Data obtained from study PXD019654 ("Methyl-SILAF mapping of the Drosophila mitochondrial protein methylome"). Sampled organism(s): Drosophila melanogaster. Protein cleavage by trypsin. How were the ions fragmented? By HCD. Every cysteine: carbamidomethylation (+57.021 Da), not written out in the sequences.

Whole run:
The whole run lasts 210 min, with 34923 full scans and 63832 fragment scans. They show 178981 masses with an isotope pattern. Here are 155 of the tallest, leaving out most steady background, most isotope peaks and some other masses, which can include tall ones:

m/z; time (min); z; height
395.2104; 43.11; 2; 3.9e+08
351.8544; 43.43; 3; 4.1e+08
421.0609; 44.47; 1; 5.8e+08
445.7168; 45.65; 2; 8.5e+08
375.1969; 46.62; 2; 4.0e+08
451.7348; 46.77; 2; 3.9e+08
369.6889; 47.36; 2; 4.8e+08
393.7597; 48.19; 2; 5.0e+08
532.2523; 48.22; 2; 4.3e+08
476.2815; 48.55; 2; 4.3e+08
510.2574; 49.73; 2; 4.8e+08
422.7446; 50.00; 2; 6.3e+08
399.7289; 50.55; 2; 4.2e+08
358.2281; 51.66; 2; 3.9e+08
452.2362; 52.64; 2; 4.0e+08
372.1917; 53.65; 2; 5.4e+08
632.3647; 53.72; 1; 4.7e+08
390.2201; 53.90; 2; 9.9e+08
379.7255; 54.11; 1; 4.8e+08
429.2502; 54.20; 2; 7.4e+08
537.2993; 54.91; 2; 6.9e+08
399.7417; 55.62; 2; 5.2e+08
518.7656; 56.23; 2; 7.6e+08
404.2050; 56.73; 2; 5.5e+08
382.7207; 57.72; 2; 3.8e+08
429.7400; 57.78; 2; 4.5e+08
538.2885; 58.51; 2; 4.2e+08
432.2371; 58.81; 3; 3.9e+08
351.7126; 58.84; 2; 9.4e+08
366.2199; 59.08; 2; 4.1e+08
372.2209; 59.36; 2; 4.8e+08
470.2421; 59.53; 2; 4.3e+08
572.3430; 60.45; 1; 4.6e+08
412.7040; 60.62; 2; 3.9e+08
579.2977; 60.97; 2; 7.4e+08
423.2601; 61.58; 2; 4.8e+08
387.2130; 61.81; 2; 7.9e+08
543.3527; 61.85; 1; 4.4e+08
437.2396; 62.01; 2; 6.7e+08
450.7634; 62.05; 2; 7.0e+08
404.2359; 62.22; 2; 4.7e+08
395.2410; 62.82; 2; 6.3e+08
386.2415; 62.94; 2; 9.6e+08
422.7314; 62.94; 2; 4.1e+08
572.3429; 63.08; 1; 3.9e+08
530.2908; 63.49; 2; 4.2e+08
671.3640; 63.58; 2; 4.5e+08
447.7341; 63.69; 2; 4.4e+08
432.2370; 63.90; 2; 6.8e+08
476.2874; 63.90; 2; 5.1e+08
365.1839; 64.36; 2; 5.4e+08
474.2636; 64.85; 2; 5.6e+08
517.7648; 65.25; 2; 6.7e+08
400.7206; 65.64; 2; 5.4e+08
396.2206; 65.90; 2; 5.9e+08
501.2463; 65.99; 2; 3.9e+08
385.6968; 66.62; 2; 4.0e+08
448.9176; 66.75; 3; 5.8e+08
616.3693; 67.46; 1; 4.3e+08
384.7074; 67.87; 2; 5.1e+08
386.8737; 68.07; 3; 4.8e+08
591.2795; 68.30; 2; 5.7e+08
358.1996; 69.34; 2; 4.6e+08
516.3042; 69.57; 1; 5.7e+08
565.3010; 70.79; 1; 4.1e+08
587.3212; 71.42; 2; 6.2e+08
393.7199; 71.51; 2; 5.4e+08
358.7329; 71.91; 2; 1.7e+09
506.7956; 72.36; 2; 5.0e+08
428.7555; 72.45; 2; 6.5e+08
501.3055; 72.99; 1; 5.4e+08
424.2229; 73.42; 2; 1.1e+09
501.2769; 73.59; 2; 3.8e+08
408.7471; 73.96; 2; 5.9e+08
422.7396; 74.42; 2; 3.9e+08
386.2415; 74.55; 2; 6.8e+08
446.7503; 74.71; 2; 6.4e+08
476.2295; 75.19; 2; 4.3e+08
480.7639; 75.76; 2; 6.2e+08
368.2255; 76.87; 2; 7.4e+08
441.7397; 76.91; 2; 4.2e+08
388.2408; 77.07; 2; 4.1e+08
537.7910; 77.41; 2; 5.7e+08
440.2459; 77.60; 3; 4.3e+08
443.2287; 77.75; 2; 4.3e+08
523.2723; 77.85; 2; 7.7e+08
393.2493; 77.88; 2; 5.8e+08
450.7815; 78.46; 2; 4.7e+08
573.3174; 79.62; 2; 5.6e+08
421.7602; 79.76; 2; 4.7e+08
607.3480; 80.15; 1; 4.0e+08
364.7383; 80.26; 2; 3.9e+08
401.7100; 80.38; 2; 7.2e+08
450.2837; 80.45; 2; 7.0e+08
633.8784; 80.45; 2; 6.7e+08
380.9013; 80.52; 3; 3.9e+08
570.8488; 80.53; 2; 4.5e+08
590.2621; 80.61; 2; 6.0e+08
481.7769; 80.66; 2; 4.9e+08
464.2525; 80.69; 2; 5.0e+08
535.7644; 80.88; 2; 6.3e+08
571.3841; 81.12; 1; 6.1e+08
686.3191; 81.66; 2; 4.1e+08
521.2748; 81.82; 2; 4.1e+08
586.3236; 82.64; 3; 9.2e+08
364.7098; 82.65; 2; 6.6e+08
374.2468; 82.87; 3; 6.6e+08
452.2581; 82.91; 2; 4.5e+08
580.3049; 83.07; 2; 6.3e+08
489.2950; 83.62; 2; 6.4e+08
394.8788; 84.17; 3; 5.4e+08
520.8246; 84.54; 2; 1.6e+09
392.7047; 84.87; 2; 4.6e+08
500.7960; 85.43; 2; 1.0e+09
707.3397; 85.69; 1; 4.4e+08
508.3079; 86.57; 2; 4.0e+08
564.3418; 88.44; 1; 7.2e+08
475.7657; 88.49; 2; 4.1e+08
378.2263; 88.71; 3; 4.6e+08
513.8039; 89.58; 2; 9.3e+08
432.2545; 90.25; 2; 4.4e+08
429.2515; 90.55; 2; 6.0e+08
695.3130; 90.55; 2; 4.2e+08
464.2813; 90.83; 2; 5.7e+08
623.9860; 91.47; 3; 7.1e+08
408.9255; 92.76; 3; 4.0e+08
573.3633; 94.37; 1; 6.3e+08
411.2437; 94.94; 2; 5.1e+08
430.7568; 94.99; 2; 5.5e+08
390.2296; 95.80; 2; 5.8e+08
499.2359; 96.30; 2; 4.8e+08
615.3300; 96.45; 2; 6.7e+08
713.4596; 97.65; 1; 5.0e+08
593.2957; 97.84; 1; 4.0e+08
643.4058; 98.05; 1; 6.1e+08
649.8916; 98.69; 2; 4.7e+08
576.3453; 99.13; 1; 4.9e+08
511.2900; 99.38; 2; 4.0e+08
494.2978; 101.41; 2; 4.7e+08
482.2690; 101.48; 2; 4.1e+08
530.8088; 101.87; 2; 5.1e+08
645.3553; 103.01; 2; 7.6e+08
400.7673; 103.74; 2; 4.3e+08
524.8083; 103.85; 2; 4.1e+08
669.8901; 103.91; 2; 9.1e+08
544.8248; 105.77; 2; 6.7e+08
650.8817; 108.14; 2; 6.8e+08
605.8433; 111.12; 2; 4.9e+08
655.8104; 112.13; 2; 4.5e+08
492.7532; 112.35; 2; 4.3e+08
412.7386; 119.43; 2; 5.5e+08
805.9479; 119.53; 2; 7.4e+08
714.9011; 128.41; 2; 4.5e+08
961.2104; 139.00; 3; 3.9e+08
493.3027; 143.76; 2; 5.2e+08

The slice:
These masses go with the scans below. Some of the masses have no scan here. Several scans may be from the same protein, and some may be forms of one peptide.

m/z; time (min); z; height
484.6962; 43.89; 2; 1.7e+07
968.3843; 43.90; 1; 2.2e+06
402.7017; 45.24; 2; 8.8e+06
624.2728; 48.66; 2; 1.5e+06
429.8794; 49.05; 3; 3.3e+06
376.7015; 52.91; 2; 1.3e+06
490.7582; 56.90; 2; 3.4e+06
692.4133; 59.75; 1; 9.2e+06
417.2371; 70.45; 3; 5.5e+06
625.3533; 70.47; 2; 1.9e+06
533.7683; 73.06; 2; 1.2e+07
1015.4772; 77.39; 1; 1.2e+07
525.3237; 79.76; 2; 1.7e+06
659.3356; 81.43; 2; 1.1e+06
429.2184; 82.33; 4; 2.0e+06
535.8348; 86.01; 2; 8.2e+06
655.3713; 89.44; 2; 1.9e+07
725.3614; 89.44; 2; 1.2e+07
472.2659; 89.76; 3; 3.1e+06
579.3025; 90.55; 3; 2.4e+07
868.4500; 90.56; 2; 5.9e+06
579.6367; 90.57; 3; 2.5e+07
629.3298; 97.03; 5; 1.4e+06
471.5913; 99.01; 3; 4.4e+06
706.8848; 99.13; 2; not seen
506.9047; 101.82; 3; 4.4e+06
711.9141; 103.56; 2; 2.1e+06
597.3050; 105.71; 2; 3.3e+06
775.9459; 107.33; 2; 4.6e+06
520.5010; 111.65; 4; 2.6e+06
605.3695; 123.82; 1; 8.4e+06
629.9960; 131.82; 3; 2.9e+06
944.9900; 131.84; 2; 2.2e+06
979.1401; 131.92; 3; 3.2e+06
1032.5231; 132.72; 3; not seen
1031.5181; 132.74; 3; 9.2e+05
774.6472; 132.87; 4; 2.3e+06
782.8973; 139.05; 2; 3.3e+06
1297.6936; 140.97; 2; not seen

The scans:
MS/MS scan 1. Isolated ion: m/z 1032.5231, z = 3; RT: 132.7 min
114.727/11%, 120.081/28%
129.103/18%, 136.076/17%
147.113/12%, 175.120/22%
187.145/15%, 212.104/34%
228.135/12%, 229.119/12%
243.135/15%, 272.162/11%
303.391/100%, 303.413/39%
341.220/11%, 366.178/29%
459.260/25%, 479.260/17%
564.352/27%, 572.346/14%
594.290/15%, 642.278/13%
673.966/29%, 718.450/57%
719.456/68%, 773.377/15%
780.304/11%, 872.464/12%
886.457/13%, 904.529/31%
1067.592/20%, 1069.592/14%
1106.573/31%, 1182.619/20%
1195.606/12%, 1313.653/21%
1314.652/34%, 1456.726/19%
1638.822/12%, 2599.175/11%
Identified fragments: y1 +R at 175.120; y4 +YIL at 564.352; y7 +PKD at 904.529; y8 +Y at 1067.592; y9 +D at 1182.619; y10 +M at 1313.653; y13 +PN(+0.98)I at 1638.822; b2 +LD at 229.119; b3 +H at 366.178; b4 +I at 479.260; b5 +D at 594.290; Imm-F at 120.081; Imm-Y at 136.076; y10 13C at 1314.652
Top candidate: LDHIDKETLENFPN(+0.98)IMDYPKDYILR selected as M+2, 0.75; alternatively LDHIDKETLENFPNIMDYPKDYILR selected as M+3, 0.10; alternatively other, 0.15
The extra dalton could be deamidation or an isotope peak.
From: Large ribosomal subunit protein uL13m (mRpL13, Q9VJ38)

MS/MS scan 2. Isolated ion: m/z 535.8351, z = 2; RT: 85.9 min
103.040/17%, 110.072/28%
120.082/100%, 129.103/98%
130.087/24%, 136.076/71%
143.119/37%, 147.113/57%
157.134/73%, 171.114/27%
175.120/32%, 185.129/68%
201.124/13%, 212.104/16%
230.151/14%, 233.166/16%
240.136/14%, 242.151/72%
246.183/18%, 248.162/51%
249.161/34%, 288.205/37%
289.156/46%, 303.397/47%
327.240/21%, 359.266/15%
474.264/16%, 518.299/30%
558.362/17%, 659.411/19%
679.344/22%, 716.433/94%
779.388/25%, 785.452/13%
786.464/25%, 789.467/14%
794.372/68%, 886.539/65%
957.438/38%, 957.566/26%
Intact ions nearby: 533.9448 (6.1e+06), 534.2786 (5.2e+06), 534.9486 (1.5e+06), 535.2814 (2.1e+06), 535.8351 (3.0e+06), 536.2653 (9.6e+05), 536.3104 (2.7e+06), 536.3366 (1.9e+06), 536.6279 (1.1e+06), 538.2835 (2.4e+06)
Identified fragments: y1 +K at 147.113; y2 +V at 246.183; y3 +I at 359.266; y6 +GAA at 558.362; y7 +T at 659.411; y8 +G at 716.433; y10 +GL at 886.539; b2 +LA at 185.129; b3 +G at 242.151; y1-H2O at 129.103; y1-NH3 at 130.087; a2 at 157.134
Top candidate: LAGLGTGAAIVK, 0.99
From: GEO09659p1 (Dmel\CG13220, Q6NP72)

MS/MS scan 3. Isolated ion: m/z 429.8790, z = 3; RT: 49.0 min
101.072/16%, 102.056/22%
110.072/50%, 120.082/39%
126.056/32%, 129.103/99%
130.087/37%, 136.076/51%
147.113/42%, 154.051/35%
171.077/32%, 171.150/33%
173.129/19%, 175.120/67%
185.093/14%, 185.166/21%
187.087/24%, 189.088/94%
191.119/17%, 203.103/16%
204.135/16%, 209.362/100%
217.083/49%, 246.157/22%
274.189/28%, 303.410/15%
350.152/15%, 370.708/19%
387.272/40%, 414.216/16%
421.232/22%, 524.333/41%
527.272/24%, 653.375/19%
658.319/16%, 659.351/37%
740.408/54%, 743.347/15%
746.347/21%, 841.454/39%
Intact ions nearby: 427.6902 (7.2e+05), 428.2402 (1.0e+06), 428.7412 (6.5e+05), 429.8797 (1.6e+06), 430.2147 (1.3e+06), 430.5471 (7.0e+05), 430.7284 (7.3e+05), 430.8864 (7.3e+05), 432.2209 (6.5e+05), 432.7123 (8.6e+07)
Identified fragments: y1 +R at 175.120; y2 +V at 274.189; y3 +I at 387.272; y4 +H at 524.333; y5 +E at 653.375; y6 +S at 740.408; y6++ at 370.708; y7 +T at 841.454; y7++ at 421.232; b2 +SE at 217.083; y9-H2O++ at 527.272; a2 at 189.088; Imm-E at 102.056; Imm-H at 110.072
Top candidate: SEETTSEHIVR, 0.99
From: glycerol kinase (Gk1, Q9W0U0)

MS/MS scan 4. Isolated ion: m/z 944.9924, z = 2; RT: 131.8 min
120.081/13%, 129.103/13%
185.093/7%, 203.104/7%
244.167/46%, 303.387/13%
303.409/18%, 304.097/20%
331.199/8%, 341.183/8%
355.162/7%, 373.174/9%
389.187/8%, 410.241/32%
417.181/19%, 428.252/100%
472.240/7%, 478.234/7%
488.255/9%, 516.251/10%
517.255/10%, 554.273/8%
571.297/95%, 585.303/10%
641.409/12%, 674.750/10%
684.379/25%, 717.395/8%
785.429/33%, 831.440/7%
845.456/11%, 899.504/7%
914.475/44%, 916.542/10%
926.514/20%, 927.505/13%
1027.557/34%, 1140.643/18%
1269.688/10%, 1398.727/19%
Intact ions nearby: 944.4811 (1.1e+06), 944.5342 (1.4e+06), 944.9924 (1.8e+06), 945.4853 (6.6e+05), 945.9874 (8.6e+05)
Identified fragments: y5 at 571.297; y6 +I at 684.379; y7 +T at 785.429; y8 +E at 914.475; y9 +L at 1027.557; y10 +L at 1140.643; y11 +E at 1269.688; y12 +E at 1398.727; b2 +TT at 203.104; y5-NH3 at 554.273; b2-H2O at 185.093; b4-H2O at 373.174; b5-H2O at 472.240
Top candidate: TTSTVEELLETIPNNAR selected as M+1, 0.99
From: glycerol kinase (Gk1, Q9W0U0)

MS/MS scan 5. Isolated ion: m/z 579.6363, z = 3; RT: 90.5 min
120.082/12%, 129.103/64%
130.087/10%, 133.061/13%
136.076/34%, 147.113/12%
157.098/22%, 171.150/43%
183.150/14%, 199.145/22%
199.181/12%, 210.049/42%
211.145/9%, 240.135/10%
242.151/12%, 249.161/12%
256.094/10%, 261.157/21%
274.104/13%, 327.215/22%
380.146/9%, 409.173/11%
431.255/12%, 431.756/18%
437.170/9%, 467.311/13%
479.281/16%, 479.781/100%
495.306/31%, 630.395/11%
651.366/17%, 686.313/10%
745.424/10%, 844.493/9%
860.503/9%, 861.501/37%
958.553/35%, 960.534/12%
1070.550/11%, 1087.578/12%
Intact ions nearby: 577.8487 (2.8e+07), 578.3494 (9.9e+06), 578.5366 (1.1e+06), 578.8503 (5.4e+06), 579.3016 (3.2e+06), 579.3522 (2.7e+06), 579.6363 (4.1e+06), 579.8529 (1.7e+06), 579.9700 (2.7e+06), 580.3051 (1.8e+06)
Identified fragments: y1 +N at 133.061; y2 +K at 261.157; y5 +KLQ at 630.395; y6 +D at 745.424; y7 +V at 844.493; y9 +QD at 1087.578; b2 +VG at 157.098; y9-NH3 at 1070.550; b3-H2O at 240.135; a2 at 129.103; internal GTD-H2O at 256.094; internal GTD at 274.104; internal TDY at 380.146; internal GTDY at 437.170; Imm-Y at 136.076
Top candidate: VGTDYIQDVDKLQKN selected as M+1, 0.99
From: GEO09659p1 (Dmel\CG13220, Q6NP72)

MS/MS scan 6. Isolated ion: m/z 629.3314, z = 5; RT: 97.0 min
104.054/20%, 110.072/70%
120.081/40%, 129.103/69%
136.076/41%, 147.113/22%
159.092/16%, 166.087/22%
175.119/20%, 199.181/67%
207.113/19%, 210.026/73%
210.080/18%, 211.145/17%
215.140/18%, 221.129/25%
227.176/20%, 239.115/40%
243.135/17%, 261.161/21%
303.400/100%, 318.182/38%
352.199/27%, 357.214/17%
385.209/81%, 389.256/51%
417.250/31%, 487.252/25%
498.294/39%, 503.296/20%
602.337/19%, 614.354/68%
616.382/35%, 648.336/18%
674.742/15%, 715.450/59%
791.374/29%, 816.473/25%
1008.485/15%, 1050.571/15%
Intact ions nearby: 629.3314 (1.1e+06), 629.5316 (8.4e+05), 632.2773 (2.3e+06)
Identified fragments: y1 +R at 175.119; y4 +INT at 503.296; y5 +L at 616.382; y6 +V at 715.450; b2 +TH at 239.115; b3 +L at 352.199; Imm-M at 104.054; Imm-H at 110.072; Imm-Y at 136.076
Top candidate: THLLGLQKPIYHPMNDCGDHVVLINTR selected as M+1, 0.60; alternatively other, 0.40
From: Large ribosomal subunit protein uL13m (mRpL13, Q9VJ38), if the peptide is right

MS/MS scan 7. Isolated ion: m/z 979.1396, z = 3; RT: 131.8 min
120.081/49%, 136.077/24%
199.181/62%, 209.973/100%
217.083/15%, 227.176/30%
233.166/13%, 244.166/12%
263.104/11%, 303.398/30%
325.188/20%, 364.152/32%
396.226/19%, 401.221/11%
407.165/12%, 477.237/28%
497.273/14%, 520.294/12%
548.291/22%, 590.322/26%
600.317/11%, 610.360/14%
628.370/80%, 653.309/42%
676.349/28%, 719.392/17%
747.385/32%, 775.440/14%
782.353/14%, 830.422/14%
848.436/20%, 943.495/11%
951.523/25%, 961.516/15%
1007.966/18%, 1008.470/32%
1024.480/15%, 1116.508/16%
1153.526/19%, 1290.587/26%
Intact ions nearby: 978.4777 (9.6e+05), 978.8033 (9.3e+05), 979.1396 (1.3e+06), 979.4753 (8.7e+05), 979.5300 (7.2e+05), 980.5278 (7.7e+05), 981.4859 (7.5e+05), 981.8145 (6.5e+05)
Identified fragments: y5 at 653.309; y6 +E at 782.353; y8 +EI at 1024.480; y9 +E at 1153.526; y10 +H at 1290.587; y16++ at 1007.966; b2 +II at 227.176; b5 +TDF at 590.322; a2 at 199.181; internal TDF at 364.152; internal ITDF at 477.237; Imm-F at 120.081; Imm-Y at 136.077; y16++ 13C at 1008.470
Top candidate: IITDFISEPEEQQLHEEIEPYMSR selected as M+2, 0.85; alternatively other, 0.15
From: IP06473p (Dmel\CG14130, Q9VTP1)

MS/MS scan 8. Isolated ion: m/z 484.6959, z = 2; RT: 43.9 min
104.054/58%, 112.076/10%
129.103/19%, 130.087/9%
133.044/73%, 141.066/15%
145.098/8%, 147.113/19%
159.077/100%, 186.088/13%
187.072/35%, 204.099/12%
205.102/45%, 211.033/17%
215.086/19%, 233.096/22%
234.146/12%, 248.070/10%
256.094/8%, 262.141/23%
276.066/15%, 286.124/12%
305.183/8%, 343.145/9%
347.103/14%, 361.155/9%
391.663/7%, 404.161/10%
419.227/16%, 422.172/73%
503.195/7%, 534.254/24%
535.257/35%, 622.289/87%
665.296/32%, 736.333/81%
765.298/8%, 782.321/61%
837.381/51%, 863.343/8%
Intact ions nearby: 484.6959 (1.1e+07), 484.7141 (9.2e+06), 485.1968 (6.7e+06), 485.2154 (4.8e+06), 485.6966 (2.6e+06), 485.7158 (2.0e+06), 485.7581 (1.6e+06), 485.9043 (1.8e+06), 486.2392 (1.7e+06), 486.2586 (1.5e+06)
Identified fragments: y1 +K at 147.113; y2 +D at 262.141; y3 +C at 422.172; y4 +I at 535.257; y5 +S at 622.289; y6 +C at 782.321; y6++ at 391.663; b2 +DA at 187.072; b3 +C at 347.103; y1-H2O at 129.103; y1-NH3 at 130.087; y3-H2O at 404.161; y6-NH3 at 765.298; a2 at 159.077; internal CS at 248.070; internal CD at 276.066; internal CSI-H2O at 343.145; internal CSI at 361.155; Imm-C(cam) at 133.044
Top candidate: DACSICDK, 0.99
From: GEO09659p1 (Dmel\CG13220, Q6NP72)
Further peaks fit a co-eluting peptide: MTAMDNASK (2+, m/z 484.71): b2 at 233.096; y2 at 234.146; y3 at 305.183; y4 at 419.227; y5 at 534.254; y6 at 665.296; y7 at 736.333; y8 at 837.381

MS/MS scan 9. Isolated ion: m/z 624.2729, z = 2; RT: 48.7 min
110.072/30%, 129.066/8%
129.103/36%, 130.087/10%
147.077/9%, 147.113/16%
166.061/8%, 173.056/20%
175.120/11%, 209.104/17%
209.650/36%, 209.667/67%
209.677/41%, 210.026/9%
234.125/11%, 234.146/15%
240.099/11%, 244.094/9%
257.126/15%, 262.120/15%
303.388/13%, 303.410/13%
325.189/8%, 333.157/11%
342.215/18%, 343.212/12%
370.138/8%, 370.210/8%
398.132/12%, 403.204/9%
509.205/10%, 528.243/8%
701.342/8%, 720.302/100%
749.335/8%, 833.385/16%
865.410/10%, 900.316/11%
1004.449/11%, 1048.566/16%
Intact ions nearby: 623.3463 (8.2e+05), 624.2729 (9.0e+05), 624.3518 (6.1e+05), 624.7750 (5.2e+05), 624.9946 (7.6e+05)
Identified fragments: y1 +K at 147.113; y4 +SCD at 509.205; y6 +PN at 720.302; y7 +L at 833.385; y9 +GN at 1004.449; b2 +DG at 173.056; b3 +A at 244.094; b6 +GNL at 528.243; y1-H2O at 129.103; y1-NH3 at 130.087; b5-NH3 at 398.132; internal NLP at 325.189
Top candidate: DGAGNLPNSCDK, 0.99
From: GH10876p (DNaseII, Q7JYM9)

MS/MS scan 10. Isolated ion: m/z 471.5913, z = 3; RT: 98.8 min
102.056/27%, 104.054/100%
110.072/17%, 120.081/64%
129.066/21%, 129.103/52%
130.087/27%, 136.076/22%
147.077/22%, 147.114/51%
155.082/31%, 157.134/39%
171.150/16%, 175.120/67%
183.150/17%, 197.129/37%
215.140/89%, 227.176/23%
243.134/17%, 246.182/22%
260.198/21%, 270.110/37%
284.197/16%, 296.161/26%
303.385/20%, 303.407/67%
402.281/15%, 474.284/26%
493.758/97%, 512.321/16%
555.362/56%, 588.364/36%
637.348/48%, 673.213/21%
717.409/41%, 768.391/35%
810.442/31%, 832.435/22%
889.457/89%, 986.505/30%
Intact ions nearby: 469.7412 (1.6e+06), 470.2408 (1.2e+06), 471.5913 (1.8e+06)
Identified fragments: y1 +R at 175.120; y3 +VK at 402.281; y4 +W at 588.364; y5 +E at 717.409; y6 +D at 832.435; y7 +G at 889.457; y8 +P at 986.505; y8++ at 493.758; b2 +EI at 243.134; b3-H2O at 296.161; a1 at 102.056; a2 at 215.140; internal PGD at 270.110
Top candidate: EIALPGDEWVKR, 0.99
From: Large ribosomal subunit protein uL13m (mRpL13, Q9VJ38)

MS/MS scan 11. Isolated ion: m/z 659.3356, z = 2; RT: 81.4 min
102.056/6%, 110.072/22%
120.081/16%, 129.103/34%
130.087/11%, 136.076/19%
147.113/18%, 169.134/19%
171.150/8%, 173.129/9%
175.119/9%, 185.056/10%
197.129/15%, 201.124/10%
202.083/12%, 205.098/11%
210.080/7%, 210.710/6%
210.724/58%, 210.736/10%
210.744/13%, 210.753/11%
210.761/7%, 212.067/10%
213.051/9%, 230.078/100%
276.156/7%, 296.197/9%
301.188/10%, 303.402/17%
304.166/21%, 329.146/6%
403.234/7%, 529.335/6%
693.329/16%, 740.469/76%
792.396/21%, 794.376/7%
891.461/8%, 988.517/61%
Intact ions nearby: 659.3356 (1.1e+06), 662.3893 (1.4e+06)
Identified fragments: y1 +K at 147.113; y2 +E at 276.156; y6 at 693.329; y7 +V at 792.396; y8 +V at 891.461; y9 +P at 988.517; b2 +DN at 230.078; b3 +V at 329.146; y1-H2O at 129.103; y1-NH3 at 130.087; b2-H2O at 212.067; b2-NH3 at 213.051; a2 at 202.083; internal VPV at 296.197; Imm-E at 102.056
Top candidate: DNVPVVSQAMEK selected as M+1, 0.99
From: glycerol kinase (Gk1, Q9W0U0)

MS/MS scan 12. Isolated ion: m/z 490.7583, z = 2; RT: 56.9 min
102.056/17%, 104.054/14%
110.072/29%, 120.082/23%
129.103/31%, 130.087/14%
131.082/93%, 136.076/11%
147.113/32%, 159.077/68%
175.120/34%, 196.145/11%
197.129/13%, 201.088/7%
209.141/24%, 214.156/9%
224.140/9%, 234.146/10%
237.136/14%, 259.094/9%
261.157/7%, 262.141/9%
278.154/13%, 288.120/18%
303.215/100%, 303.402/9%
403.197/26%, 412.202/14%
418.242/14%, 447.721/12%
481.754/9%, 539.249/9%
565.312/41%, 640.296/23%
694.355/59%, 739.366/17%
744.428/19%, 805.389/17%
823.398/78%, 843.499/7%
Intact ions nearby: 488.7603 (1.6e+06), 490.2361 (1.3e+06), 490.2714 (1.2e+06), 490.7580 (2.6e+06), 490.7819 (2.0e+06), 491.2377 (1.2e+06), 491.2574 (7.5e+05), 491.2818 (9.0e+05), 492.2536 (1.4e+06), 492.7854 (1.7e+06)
Identified fragments: y1 +K at 147.113; y2 +D at 262.141; y4 +NY at 539.249; y5 +T at 640.296; y6 +V at 739.366; y1-H2O at 129.103; y1-NH3 at 130.087; b2-H2O at 224.140; a2 at 214.156; parent-H2O++ at 481.754; Imm-Y at 136.076
Top candidate: QLVTNYDK, 0.90
From: GH10876p (DNaseII, Q7JYM9)

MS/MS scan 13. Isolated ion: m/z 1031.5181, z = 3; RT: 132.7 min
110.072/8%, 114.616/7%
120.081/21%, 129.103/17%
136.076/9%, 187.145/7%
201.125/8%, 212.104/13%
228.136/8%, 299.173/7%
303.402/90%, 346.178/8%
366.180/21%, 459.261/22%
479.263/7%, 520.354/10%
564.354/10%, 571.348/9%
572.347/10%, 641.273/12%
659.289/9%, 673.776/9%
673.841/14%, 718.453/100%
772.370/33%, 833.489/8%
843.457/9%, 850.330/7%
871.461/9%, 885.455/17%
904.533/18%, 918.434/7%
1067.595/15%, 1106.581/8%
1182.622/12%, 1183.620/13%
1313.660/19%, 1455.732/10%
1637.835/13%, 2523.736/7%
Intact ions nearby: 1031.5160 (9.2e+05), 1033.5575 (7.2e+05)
Identified fragments: y4 at 564.354; y7 +PKD at 904.533; y8 +Y at 1067.595; y9 +D at 1182.622; y10 +M at 1313.660; y13 +PNI at 1637.835; b3 +LDH at 366.180; b4 +I at 479.263; b12 at 1455.732; a2 at 201.125; Imm-H at 110.072; Imm-F at 120.081; Imm-Y at 136.076; y9 13C at 1183.620
Top candidate: LDHIDKETLENFPNIMDYPKDYILR, 0.90
From: Large ribosomal subunit protein uL13m (mRpL13, Q9VJ38)

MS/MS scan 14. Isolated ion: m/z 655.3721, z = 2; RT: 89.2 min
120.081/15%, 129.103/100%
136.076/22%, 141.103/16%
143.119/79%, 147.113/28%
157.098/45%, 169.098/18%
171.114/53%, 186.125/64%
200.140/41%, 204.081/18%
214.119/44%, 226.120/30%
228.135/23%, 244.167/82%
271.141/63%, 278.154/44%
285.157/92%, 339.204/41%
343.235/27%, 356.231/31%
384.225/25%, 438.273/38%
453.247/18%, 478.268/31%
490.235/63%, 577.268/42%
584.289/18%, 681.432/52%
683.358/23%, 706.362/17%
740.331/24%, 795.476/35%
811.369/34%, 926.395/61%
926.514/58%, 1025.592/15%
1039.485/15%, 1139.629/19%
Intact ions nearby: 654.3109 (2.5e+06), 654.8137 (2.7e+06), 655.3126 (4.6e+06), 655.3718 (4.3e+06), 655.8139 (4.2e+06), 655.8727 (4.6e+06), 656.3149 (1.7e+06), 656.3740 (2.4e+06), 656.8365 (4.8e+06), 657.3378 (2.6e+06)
Identified fragments: y1 +K at 147.113; y2 +P at 244.167; y3 +V at 343.235; y6 +PQI at 681.432; y7 +N at 795.476; y8 +M at 926.514; y9 +V at 1025.592; y10 +N at 1139.629; b2 +AV at 171.114; b3 +N at 285.157; b4 +V at 384.225; y1-H2O at 129.103; a2 at 143.119; a4 at 356.231; internal PQI at 339.204; internal PQIV at 438.273; internal NPQI at 453.247
Top candidate: AVNVMNPQIVPK, 0.99
From: GEO09659p1 (Dmel\CG13220, Q6NP72)

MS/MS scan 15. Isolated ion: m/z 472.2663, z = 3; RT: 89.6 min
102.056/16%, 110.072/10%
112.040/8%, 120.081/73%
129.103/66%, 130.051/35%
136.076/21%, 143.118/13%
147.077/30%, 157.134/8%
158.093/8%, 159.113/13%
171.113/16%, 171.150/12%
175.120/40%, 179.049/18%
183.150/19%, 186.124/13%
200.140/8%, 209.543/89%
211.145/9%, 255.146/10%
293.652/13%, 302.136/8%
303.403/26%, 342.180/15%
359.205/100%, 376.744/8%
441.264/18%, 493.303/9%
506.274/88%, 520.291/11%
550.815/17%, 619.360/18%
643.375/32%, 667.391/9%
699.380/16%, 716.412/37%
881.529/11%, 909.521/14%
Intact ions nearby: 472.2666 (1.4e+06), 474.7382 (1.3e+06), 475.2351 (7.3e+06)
Identified fragments: y1 +R at 175.120; y3 +PS at 359.205; y4 +F at 506.274; y5 +I at 619.360; y6 +P at 716.412; y8++ +RL at 493.303; y9++ +D at 550.815; y11++ +GK at 643.375; b1 +(+42.01)-S at 130.051; b5++ at 293.652; b6 +L at 699.380; b8 +PI at 909.521; y1-NH3 at 158.093; y3-NH3 at 342.180; a1 at 102.056; a8 at 881.529; internal LP-CO at 183.150; internal GK at 186.124; internal LP at 211.145; Imm-F at 120.081
Top candidate: (+42.01)-SGKDRLPIFPSR, 0.99
From: V-type proton ATPase subunit D 1 (Vha36-1, Q9V7D2)

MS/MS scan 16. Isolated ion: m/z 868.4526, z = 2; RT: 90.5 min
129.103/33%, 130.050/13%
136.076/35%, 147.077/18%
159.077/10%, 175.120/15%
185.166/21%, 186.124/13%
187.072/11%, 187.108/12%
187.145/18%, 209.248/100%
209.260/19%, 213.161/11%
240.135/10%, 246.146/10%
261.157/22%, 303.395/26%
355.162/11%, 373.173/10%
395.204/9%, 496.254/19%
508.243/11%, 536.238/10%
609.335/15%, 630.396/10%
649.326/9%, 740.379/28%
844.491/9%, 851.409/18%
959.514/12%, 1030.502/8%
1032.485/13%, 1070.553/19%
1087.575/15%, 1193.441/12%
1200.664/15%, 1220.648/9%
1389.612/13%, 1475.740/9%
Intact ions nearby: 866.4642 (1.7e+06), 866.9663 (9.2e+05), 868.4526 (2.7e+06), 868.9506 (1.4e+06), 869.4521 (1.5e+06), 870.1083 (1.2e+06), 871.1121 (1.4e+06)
Identified fragments: y2 +KN at 261.157; y5 +KLQ at 630.396; y7 +VD at 844.491; y8 +D at 959.514; y9 +Q at 1087.575; y10 +I at 1200.664; b4 at 373.173; b5 +Y at 536.238; b6 +I at 649.326; b13 at 1475.740; y9-NH3 at 1070.553; b3-H2O at 240.135; b4-H2O at 355.162; a2 at 129.103; a5 at 508.243; Imm-Y at 136.076
Top candidate: VGTDYIQDVDKLQKN, 0.99
From: GEO09659p1 (Dmel\CG13220, Q6NP72)

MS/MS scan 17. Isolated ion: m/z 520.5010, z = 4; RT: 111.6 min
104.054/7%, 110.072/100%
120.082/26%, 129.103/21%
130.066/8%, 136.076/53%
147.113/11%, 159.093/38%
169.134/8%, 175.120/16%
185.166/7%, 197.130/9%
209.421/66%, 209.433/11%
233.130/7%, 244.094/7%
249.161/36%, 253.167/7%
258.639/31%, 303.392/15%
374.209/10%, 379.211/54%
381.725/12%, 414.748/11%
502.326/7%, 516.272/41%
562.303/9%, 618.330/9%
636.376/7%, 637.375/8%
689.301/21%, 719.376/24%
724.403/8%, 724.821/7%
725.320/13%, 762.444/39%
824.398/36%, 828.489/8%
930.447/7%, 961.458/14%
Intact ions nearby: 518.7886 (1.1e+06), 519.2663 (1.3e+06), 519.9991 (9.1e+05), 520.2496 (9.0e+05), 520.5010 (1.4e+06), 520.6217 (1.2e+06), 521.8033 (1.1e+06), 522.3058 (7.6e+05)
Identified fragments: y1 +R at 175.120; y3 +GF at 379.211; y4 +H at 516.272; y4++ at 258.639; y8 at 930.447; b4 at 562.303; b6 +FD at 824.398; b7 +H at 961.458; b10++ +WDD at 689.301; b11++ +A at 724.821; b2-NH3 at 253.167; Imm-H at 110.072; Imm-F at 120.082; Imm-Y at 136.076; Imm-W at 159.093; b11++ 13C at 725.320
Top candidate: LRYEFDHWDDAIHGFR selected as M+2, 0.99
From: IP06473p (Dmel\CG14130, Q9VTP1)

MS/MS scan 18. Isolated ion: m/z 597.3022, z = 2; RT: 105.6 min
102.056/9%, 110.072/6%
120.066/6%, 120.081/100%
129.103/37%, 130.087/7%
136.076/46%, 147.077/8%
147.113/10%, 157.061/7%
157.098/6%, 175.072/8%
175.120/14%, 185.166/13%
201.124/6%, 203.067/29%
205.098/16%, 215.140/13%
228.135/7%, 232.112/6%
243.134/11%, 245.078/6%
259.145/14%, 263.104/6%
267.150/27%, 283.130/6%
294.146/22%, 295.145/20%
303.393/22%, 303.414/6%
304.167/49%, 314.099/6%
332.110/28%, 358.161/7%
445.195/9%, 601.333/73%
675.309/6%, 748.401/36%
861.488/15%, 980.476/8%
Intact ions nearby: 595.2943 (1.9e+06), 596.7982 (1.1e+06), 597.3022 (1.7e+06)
Identified fragments: y1 +R at 175.120; y2 +E at 304.167; y5 +PSL at 601.333; y6 +F at 748.401; y7 +L at 861.488; b2 +SD at 203.067; b3 +E at 332.110; b4 +L at 445.195; b3-H2O at 314.099; a2 at 175.072; internal SL at 201.124; internal EL-CO at 215.140; internal EL at 243.134; internal DE at 245.078; internal DEL at 358.161; Imm-E at 102.056; Imm-F at 120.081
Top candidate: SDELFPSLER selected as M+1, 0.99
From: GH10876p (DNaseII, Q7JYM9)

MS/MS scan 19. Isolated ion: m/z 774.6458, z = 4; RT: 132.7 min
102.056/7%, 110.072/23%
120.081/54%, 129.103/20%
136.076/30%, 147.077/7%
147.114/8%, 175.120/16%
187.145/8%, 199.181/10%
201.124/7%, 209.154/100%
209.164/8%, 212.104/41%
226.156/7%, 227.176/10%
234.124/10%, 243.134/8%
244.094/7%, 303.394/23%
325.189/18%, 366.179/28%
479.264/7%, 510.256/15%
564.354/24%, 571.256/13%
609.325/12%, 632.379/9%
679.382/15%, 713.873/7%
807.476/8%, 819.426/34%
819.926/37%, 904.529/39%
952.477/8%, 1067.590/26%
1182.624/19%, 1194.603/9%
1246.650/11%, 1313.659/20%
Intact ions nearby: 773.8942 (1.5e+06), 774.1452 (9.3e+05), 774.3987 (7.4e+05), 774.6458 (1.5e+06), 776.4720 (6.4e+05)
Identified fragments: y1 +R at 175.120; y4 +YIL at 564.354; y5 +D at 679.382; y6 +K at 807.476; y7 +P at 904.529; y8 +Y at 1067.590; y9 +D at 1182.624; y10 +M at 1313.659; y11++ +I at 713.873; y13++ +PN at 819.426; b3 +LDH at 366.179; b4 +I at 479.264; b8 at 952.477; b10 +LE at 1194.603; a2 at 201.124; internal IL-CO at 199.181; internal PN at 212.104; internal PK at 226.156; internal IL at 227.176; internal LE at 243.134; internal EN at 244.094; internal PNI at 325.189; internal PNIMD at 571.256; Imm-E at 102.056; Imm-H at 110.072; Imm-F at 120.081; Imm-Y at 136.076; y13++ 13C at 819.926
Top candidate: LDHIDKETLENFPNIMDYPKDYILR selected as M+3, 0.95
From: Large ribosomal subunit protein uL13m (mRpL13, Q9VJ38)

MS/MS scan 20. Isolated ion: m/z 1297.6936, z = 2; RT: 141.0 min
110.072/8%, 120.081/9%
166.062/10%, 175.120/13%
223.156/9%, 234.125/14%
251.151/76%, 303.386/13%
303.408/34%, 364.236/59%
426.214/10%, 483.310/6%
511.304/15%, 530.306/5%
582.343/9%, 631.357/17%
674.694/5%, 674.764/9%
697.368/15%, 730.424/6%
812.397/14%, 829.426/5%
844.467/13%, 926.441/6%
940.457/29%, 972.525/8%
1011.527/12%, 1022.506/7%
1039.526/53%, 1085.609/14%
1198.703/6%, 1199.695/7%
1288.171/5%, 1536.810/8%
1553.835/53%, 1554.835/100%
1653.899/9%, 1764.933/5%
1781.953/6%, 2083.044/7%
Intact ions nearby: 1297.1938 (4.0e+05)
Identified fragments: y1 +R at 175.120; y4 +NQI at 530.306; y5 +T at 631.357; y6 +V at 730.424; y7 +N at 844.467; y8 +Q at 972.525; y9 +L at 1085.609; y10 +I at 1198.703; y13 +PEE at 1553.835; b2 +LH at 251.151; b3 +L at 364.236; b4 +F at 511.304; b5 +A at 582.343; b6 +D at 697.368; b7 +D at 812.397; b8 +Q at 940.457; b9 +V at 1039.526; y13-NH3 at 1536.810; b9-NH3 at 1022.506; a2 at 223.156; a4 at 483.310; a9 at 1011.527; parent-NH3++ at 1288.171; Imm-H at 110.072; Imm-F at 120.081; y10 13C at 1199.695; y13 13C at 1554.835
Top candidate: LHLFADDQVPEEILQNVTNQIR selected as M+2, 0.90
From: Large ribosomal subunit protein uL13m (mRpL13, Q9VJ38)

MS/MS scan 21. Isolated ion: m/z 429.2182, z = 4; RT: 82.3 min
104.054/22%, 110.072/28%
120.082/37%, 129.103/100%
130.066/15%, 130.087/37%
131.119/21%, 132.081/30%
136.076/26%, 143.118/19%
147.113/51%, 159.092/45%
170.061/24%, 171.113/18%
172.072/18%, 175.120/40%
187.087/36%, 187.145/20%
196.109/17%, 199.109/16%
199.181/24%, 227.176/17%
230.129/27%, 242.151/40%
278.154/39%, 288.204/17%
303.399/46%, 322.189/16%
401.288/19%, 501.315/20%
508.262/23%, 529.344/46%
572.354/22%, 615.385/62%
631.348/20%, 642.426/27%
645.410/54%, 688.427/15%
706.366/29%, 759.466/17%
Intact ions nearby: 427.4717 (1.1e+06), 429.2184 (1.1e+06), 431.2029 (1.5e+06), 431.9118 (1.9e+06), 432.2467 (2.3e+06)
Identified fragments: y1 +K at 147.113; y2 +M at 278.154; y4 +MV at 508.262; y6 +PT at 706.366; y1-H2O at 129.103; y1-NH3 at 130.087; a2 at 230.129; Imm-M at 104.054; Imm-H at 110.072; Imm-W at 159.092
Top candidate: AWQLHEKDPTMVMK, 0.90
From: Large ribosomal subunit protein uL13m (mRpL13, Q9VJ38)

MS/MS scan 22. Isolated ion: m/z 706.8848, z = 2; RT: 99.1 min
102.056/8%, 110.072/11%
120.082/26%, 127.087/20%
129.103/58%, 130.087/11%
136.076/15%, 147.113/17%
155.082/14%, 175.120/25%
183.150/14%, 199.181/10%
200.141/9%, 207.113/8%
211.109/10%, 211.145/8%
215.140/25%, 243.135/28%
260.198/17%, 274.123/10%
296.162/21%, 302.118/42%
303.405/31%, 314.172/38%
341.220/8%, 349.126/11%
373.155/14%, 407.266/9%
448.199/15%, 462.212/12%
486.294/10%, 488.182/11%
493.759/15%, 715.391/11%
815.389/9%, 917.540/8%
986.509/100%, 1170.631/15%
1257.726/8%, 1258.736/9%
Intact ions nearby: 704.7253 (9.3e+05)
The same neutral mass as scan 10, at another charge and at about the same time. Shared peaks include scan 10's b2, y1, y8 and y8++.
Identified fragments: y1 +R at 175.120; y8 at 986.509; y8++ at 493.759; y10 +AL at 1170.631; b2 +EI at 243.135; b3 +A at 314.172; b3-H2O at 296.162; a1 at 102.056; a2 at 215.140; internal GDEW at 488.182
Top candidate: EIALPGDEWVKR, 0.90
From: Large ribosomal subunit protein uL13m (mRpL13, Q9VJ38)

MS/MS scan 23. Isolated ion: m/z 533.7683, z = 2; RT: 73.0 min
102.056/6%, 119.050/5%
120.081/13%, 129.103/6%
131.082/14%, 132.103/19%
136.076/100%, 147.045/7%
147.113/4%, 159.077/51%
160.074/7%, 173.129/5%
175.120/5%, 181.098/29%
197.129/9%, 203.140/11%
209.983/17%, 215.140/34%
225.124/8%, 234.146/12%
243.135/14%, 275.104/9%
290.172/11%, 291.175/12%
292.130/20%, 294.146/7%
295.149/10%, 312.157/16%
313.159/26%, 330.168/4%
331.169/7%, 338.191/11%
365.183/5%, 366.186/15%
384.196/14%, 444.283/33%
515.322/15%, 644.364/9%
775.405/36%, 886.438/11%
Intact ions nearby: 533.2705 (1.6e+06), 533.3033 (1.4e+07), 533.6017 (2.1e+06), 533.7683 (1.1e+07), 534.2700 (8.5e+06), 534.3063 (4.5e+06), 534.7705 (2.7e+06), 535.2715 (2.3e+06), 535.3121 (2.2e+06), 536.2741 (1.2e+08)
Identified fragments: y1 +K at 147.113; y2 +S at 234.146; y4 +PL at 444.283; y5 +A at 515.322; y6 +E at 644.364; y7 +M at 775.405; b2 +YQ at 292.130; y1-H2O at 129.103; y8-NH3 at 886.438; b2-NH3 at 275.104; Imm-E at 102.056; Imm-Y at 136.076
Top candidate: YQMEAPLSK, 0.99
From: glycerol kinase (Gk1, Q9W0U0)

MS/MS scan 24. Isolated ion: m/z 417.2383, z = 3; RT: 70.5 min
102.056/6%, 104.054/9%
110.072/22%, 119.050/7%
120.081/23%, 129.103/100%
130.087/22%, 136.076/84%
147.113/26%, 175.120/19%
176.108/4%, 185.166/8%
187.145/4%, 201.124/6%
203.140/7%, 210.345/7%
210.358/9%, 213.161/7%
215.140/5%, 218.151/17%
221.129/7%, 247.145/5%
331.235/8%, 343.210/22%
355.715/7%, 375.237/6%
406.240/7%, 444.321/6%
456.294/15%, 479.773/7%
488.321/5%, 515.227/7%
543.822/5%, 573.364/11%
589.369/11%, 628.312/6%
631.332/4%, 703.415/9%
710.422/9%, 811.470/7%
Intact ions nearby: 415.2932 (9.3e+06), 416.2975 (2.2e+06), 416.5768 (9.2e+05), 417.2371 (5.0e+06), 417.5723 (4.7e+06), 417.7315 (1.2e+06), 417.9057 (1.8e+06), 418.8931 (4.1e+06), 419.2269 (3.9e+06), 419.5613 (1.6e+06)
Identified fragments: y1 +K at 147.113; y2 +A at 218.151; y3 +L at 331.235; y4 +I at 444.321; y5 +E at 573.364; y6 +H at 710.422; y6++ at 355.715; y7 +T at 811.470; y7++ at 406.240; y8++ +F at 479.773; y9++ +K at 543.822; y1-H2O at 129.103; y1-NH3 at 130.087; y2-NH3 at 201.124; internal FTHE at 515.227; Imm-E at 102.056; Imm-H at 110.072; Imm-F at 120.081; Imm-Y at 136.076
Top candidate: YKFTHEILAK, 0.99
From: IP06473p (Dmel\CG14130, Q9VTP1)

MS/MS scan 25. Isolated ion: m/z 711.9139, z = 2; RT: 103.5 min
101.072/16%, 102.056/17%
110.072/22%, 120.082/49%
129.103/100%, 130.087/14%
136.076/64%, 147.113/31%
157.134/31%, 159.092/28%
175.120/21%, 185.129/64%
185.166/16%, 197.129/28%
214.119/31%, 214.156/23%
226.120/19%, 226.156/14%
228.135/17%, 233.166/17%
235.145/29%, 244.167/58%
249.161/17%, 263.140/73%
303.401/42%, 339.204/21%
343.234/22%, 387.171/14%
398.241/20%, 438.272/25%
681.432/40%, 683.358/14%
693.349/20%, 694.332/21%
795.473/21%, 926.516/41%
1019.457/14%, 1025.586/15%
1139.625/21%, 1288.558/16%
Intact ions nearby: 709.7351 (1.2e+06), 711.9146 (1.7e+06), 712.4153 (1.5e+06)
Against scan 14, the neutral mass is about 113.08 Da heavier. Recurring here: that scan's y1, y2, y3, y6, y7, y8, y9 and y10. Moved by the same mass: scan 14's b3 to 398.241 (b4 here).
Identified fragments: y1 +K at 147.113; y2 +P at 244.167; y3 +V at 343.234; y6 +PQI at 681.432; y7 +N at 795.473; y8 +M at 926.516; y9 +V at 1025.586; y10 +N at 1139.625; b2 +LA at 185.129; b4 +VN at 398.241; y1-H2O at 129.103; y1-NH3 at 130.087; y2-H2O at 226.156; a2 at 157.134; internal PQI at 339.204; internal PQIV at 438.272; Imm-Q at 101.072
Top candidate: LAVNVMNPQIVPK, 0.99
From: GEO09659p1 (Dmel\CG13220, Q6NP72)

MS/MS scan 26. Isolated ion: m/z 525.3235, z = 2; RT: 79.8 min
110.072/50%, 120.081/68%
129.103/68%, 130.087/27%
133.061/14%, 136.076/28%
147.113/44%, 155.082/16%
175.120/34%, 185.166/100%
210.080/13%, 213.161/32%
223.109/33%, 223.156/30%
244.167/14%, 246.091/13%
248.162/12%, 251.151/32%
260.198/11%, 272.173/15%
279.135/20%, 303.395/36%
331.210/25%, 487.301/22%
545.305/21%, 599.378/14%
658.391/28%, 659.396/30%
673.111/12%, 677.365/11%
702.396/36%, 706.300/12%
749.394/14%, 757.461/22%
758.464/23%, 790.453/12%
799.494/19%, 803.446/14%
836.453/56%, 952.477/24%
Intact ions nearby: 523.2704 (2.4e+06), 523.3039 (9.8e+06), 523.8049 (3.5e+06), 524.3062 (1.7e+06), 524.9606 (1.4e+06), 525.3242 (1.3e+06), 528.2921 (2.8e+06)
Identified fragments: y1 +K at 147.113; y2 +I at 260.198; y5 +PEL at 599.378; y7 +VT at 799.494; b2 +HL at 251.151; b6 at 677.365; b7 +L at 790.453; y1-H2O at 129.103; y1-NH3 at 130.087; a2 at 223.156; Imm-H at 110.072
Top candidate: HLVTPELIK, 0.99
From: RE01652p (Dmel\CG12171, Q9VNF3)

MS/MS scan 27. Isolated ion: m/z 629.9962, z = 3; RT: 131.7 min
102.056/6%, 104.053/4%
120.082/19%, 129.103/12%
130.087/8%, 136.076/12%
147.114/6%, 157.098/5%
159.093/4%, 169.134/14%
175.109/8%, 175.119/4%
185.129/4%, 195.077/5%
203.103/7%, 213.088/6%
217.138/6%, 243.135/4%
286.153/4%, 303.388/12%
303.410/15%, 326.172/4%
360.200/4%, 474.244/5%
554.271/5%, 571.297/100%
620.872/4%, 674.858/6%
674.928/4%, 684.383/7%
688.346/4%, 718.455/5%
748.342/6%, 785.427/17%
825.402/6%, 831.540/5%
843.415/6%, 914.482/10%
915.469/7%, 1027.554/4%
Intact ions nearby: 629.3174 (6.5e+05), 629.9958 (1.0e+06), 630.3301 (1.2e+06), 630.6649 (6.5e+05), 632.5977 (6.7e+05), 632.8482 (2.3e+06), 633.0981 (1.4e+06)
Identified fragments: y1 +R at 175.119; y3 +NA at 360.200; y4 +N at 474.244; y5 +P at 571.297; y5++ at 286.153; y6 +I at 684.383; y7 +T at 785.427; y8 +E at 914.482; y9 +L at 1027.554; b2 +TT at 203.103; b7 at 748.342; y5-NH3 at 554.271; b8-H2O at 843.415; a2 at 175.109; internal EL at 243.135; Imm-E at 102.056
Top candidate: TTSTVEELLETIPNNAR, 0.99
From: glycerol kinase (Gk1, Q9W0U0)

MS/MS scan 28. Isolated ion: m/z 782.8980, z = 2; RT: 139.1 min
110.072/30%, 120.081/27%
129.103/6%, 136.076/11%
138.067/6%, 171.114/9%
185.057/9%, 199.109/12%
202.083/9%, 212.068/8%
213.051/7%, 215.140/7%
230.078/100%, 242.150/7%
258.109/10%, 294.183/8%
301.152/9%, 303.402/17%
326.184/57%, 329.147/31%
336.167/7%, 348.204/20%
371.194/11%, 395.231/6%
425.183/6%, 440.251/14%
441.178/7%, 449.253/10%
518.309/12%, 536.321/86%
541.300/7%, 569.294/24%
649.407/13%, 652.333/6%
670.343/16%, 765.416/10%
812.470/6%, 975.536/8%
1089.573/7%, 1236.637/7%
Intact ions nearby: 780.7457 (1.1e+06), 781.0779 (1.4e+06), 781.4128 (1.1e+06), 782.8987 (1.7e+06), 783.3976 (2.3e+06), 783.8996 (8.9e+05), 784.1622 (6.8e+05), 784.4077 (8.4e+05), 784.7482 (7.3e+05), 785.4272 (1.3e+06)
Identified fragments: y3 +HGL at 326.184; y5 +PL at 536.321; y6 +I at 649.407; y7 +Y at 812.470; y8 +Y at 975.536; y9 +N at 1089.573; y10 +F at 1236.637; b2 +DN at 230.078; b3 +V at 329.147; y2-H2O at 171.114; b2-H2O at 212.068; b2-NH3 at 213.051; a2 at 202.083; a3 at 301.152; internal PLH at 348.204; internal FNY at 425.183; internal NYY at 441.178; Imm-H at 110.072; Imm-F at 120.081; Imm-Y at 136.076
Top candidate: DNVFNYYIPLHGL, 0.99
From: GEO09659p1 (Dmel\CG13220, Q6NP72)

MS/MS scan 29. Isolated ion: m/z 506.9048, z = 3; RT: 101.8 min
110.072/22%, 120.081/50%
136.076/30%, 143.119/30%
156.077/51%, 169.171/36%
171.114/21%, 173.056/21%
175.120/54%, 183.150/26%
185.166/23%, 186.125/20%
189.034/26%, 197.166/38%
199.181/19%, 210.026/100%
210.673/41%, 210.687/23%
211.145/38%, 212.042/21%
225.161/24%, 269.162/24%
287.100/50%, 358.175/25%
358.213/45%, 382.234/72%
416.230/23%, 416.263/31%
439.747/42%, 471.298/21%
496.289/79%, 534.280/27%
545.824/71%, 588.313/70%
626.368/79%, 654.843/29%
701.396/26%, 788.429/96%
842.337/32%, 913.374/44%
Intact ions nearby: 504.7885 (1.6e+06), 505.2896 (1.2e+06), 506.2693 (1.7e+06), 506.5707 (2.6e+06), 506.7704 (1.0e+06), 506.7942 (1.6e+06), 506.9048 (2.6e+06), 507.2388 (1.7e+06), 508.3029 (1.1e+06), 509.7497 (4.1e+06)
Identified fragments: y1 +R at 175.120; Imm-Y at 136.076
Top candidate: DILDSYGNYTNSR selected as M+1, 0.50; alternatively other, 0.50
From: Short stop, isoform H (shot, A1Z9J3), if the peptide is right

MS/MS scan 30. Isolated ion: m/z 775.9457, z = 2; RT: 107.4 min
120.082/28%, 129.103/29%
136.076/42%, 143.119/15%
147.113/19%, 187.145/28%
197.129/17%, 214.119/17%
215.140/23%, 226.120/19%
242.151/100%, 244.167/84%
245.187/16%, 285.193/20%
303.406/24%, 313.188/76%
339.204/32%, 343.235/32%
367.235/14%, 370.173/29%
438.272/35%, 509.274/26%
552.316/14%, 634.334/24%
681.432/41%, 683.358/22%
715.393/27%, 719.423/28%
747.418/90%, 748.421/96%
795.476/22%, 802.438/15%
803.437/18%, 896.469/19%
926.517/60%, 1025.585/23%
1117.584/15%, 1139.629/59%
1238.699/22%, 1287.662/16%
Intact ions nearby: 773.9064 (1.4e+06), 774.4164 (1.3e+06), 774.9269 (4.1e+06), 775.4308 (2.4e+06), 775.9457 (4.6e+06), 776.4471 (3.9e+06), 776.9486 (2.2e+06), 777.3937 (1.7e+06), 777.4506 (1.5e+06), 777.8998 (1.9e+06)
Relative to scan 25, this peptide measures about 128.06 Da heavier. Recurring here: scan 25's y1, y2, y3, y6, y7, y8, y9 and y10. Moved by the same mass: scan 25's b2 to 313.188 (b4 here).
Identified fragments: y1 +K at 147.113; y2 +P at 244.167; y3 +V at 343.235; y6 +PQI at 681.432; y7 +N at 795.476; y8 +M at 926.517; y9 +V at 1025.585; y10 +N at 1139.629; y11 +V at 1238.699; b3 +GAL at 242.151; b4 +A at 313.188; y1-H2O at 129.103; b6-NH3 at 509.274; a4 at 285.193; internal VP at 197.129; internal VN at 214.119; internal PQ at 226.120; internal PQI at 339.204; internal PQIV at 438.272
Top candidate: GALAVNVMNPQIVPK, 0.99
From: GEO09659p1 (Dmel\CG13220, Q6NP72)

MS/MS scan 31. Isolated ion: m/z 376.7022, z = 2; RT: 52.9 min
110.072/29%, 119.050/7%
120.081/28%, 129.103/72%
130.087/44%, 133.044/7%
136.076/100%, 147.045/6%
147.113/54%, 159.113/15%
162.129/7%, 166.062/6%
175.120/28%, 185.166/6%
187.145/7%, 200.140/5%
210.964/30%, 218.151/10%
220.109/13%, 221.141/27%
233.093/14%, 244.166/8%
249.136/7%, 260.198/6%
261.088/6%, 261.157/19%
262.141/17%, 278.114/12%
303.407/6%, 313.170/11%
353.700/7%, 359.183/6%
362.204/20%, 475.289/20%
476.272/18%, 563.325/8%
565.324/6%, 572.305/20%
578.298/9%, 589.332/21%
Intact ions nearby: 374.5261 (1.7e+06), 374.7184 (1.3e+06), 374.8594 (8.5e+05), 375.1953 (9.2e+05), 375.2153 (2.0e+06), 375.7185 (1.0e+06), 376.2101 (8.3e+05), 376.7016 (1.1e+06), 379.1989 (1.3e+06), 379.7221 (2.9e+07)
Identified fragments: y1 +K at 147.113; y3 +GG at 261.157; y4 +T at 362.204; y5 +L at 475.289; y6 +N at 589.332; b2 +YN at 278.114; y1-H2O at 129.103; y1-NH3 at 130.087; y6-NH3 at 572.305; b2-NH3 at 261.088; Imm-Y at 136.076
Top candidate: YNLTGGK, 0.99
From: glycerol kinase (Gk1, Q9W0U0)

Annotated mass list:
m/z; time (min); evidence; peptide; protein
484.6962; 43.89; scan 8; DACSICDK; GEO09659p1 (Q6NP72)
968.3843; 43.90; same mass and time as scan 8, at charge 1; DACSICDK; GEO09659p1 (Q6NP72)
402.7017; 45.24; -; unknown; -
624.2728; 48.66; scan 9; DGAGNLPNSCDK; DNaseII
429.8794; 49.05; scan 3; SEETTSEHIVR; Gk1
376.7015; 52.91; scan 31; YNLTGGK; Gk1
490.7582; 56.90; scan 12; QLVTNYDK; DNaseII
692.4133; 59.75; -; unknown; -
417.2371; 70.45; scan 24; YKFTHEILAK; IP06473p (Q9VTP1)
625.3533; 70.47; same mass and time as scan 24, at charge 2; YKFTHEILAK; IP06473p (Q9VTP1)
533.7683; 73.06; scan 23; YQMEAPLSK; Gk1
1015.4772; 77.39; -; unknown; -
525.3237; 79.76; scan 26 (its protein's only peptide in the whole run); HLVTPELIK; RE01652p (Q9VNF3) (rests on one peptide)
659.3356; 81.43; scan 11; DNVPVVSQAMEK selected as M+1; Gk1
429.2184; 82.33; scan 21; AWQLHEKDPTMVMK; mRpL13
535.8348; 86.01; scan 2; LAGLGTGAAIVK; GEO09659p1 (Q6NP72)
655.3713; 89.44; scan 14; AVNVMNPQIVPK; GEO09659p1 (Q6NP72)
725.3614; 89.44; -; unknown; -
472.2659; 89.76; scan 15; (+42.01)-SGKDRLPIFPSR; Vha36-1
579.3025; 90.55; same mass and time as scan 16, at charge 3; VGTDYIQDVDKLQKN; GEO09659p1 (Q6NP72)
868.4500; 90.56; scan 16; VGTDYIQDVDKLQKN; GEO09659p1 (Q6NP72)
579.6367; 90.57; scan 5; VGTDYIQDVDKLQKN selected as M+1; GEO09659p1 (Q6NP72)
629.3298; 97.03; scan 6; THLLGLQKPIYHPMNDCGDHVVLINTR selected as M+1 (uncertain); mRpL13, if the peptide is right
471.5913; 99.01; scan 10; EIALPGDEWVKR; mRpL13
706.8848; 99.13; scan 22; EIALPGDEWVKR; mRpL13
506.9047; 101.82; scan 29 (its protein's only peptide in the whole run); DILDSYGNYTNSR selected as M+1 (only a guess); shot, if the peptide is right (rests on one peptide)
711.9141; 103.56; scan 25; LAVNVMNPQIVPK; GEO09659p1 (Q6NP72)
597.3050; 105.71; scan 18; SDELFPSLER selected as M+1; DNaseII
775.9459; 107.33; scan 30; GALAVNVMNPQIVPK; GEO09659p1 (Q6NP72)
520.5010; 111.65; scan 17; LRYEFDHWDDAIHGFR selected as M+2; IP06473p (Q9VTP1)
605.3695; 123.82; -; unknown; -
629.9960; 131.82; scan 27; TTSTVEELLETIPNNAR; Gk1
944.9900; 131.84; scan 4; TTSTVEELLETIPNNAR selected as M+1; Gk1
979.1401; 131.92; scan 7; IITDFISEPEEQQLHEEIEPYMSR selected as M+2; IP06473p (Q9VTP1)
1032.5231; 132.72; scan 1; LDHIDKETLENFPN(+0.98)IMDYPKDYILR selected as M+2 (uncertain); mRpL13
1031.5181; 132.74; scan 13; LDHIDKETLENFPNIMDYPKDYILR; mRpL13
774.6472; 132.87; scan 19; LDHIDKETLENFPNIMDYPKDYILR selected as M+3; mRpL13
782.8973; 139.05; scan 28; DNVFNYYIPLHGL; GEO09659p1 (Q6NP72)
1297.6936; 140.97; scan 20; LHLFADDQVPEEILQNVTNQIR selected as M+2; mRpL13

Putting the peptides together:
- Scans 1, 10, 13, 19, 20, 21 and 22: 4 peptides of Large ribosomal subunit protein uL13m (mRpL13, Q9VJ38). These scans cover residues 63-74, 91-104, 124-145 and 154-178 of its 178 residues. Scan 6 may belong here too.
- Scans 2, 5, 8, 14, 16, 25, 28 and 30: 7 peptides of GEO09659p1 (Dmel\CG13220, Q6NP72). These scans cover residues 8-15, 24-36, 40-54 and 127-153 of its 153 residues.
- Scans 3, 4, 11, 23, 27 and 31: 5 peptides of glycerol kinase (Gk1, Q9W0U0). These scans cover residues 126-142, 169-180, 194-200, 394-404 and 481-489 of its 538 residues.
- Scans 7, 17 and 24: 3 peptides of IP06473p (Dmel\CG14130, Q9VTP1). These scans cover residues 52-91 and 222-231 of its 255 residues.
- Scans 9, 12 and 18: 3 peptides of GH10876p (DNaseII, Q7JYM9). These scans cover residues 200-209, 268-279 and 360-367 of its 372 residues.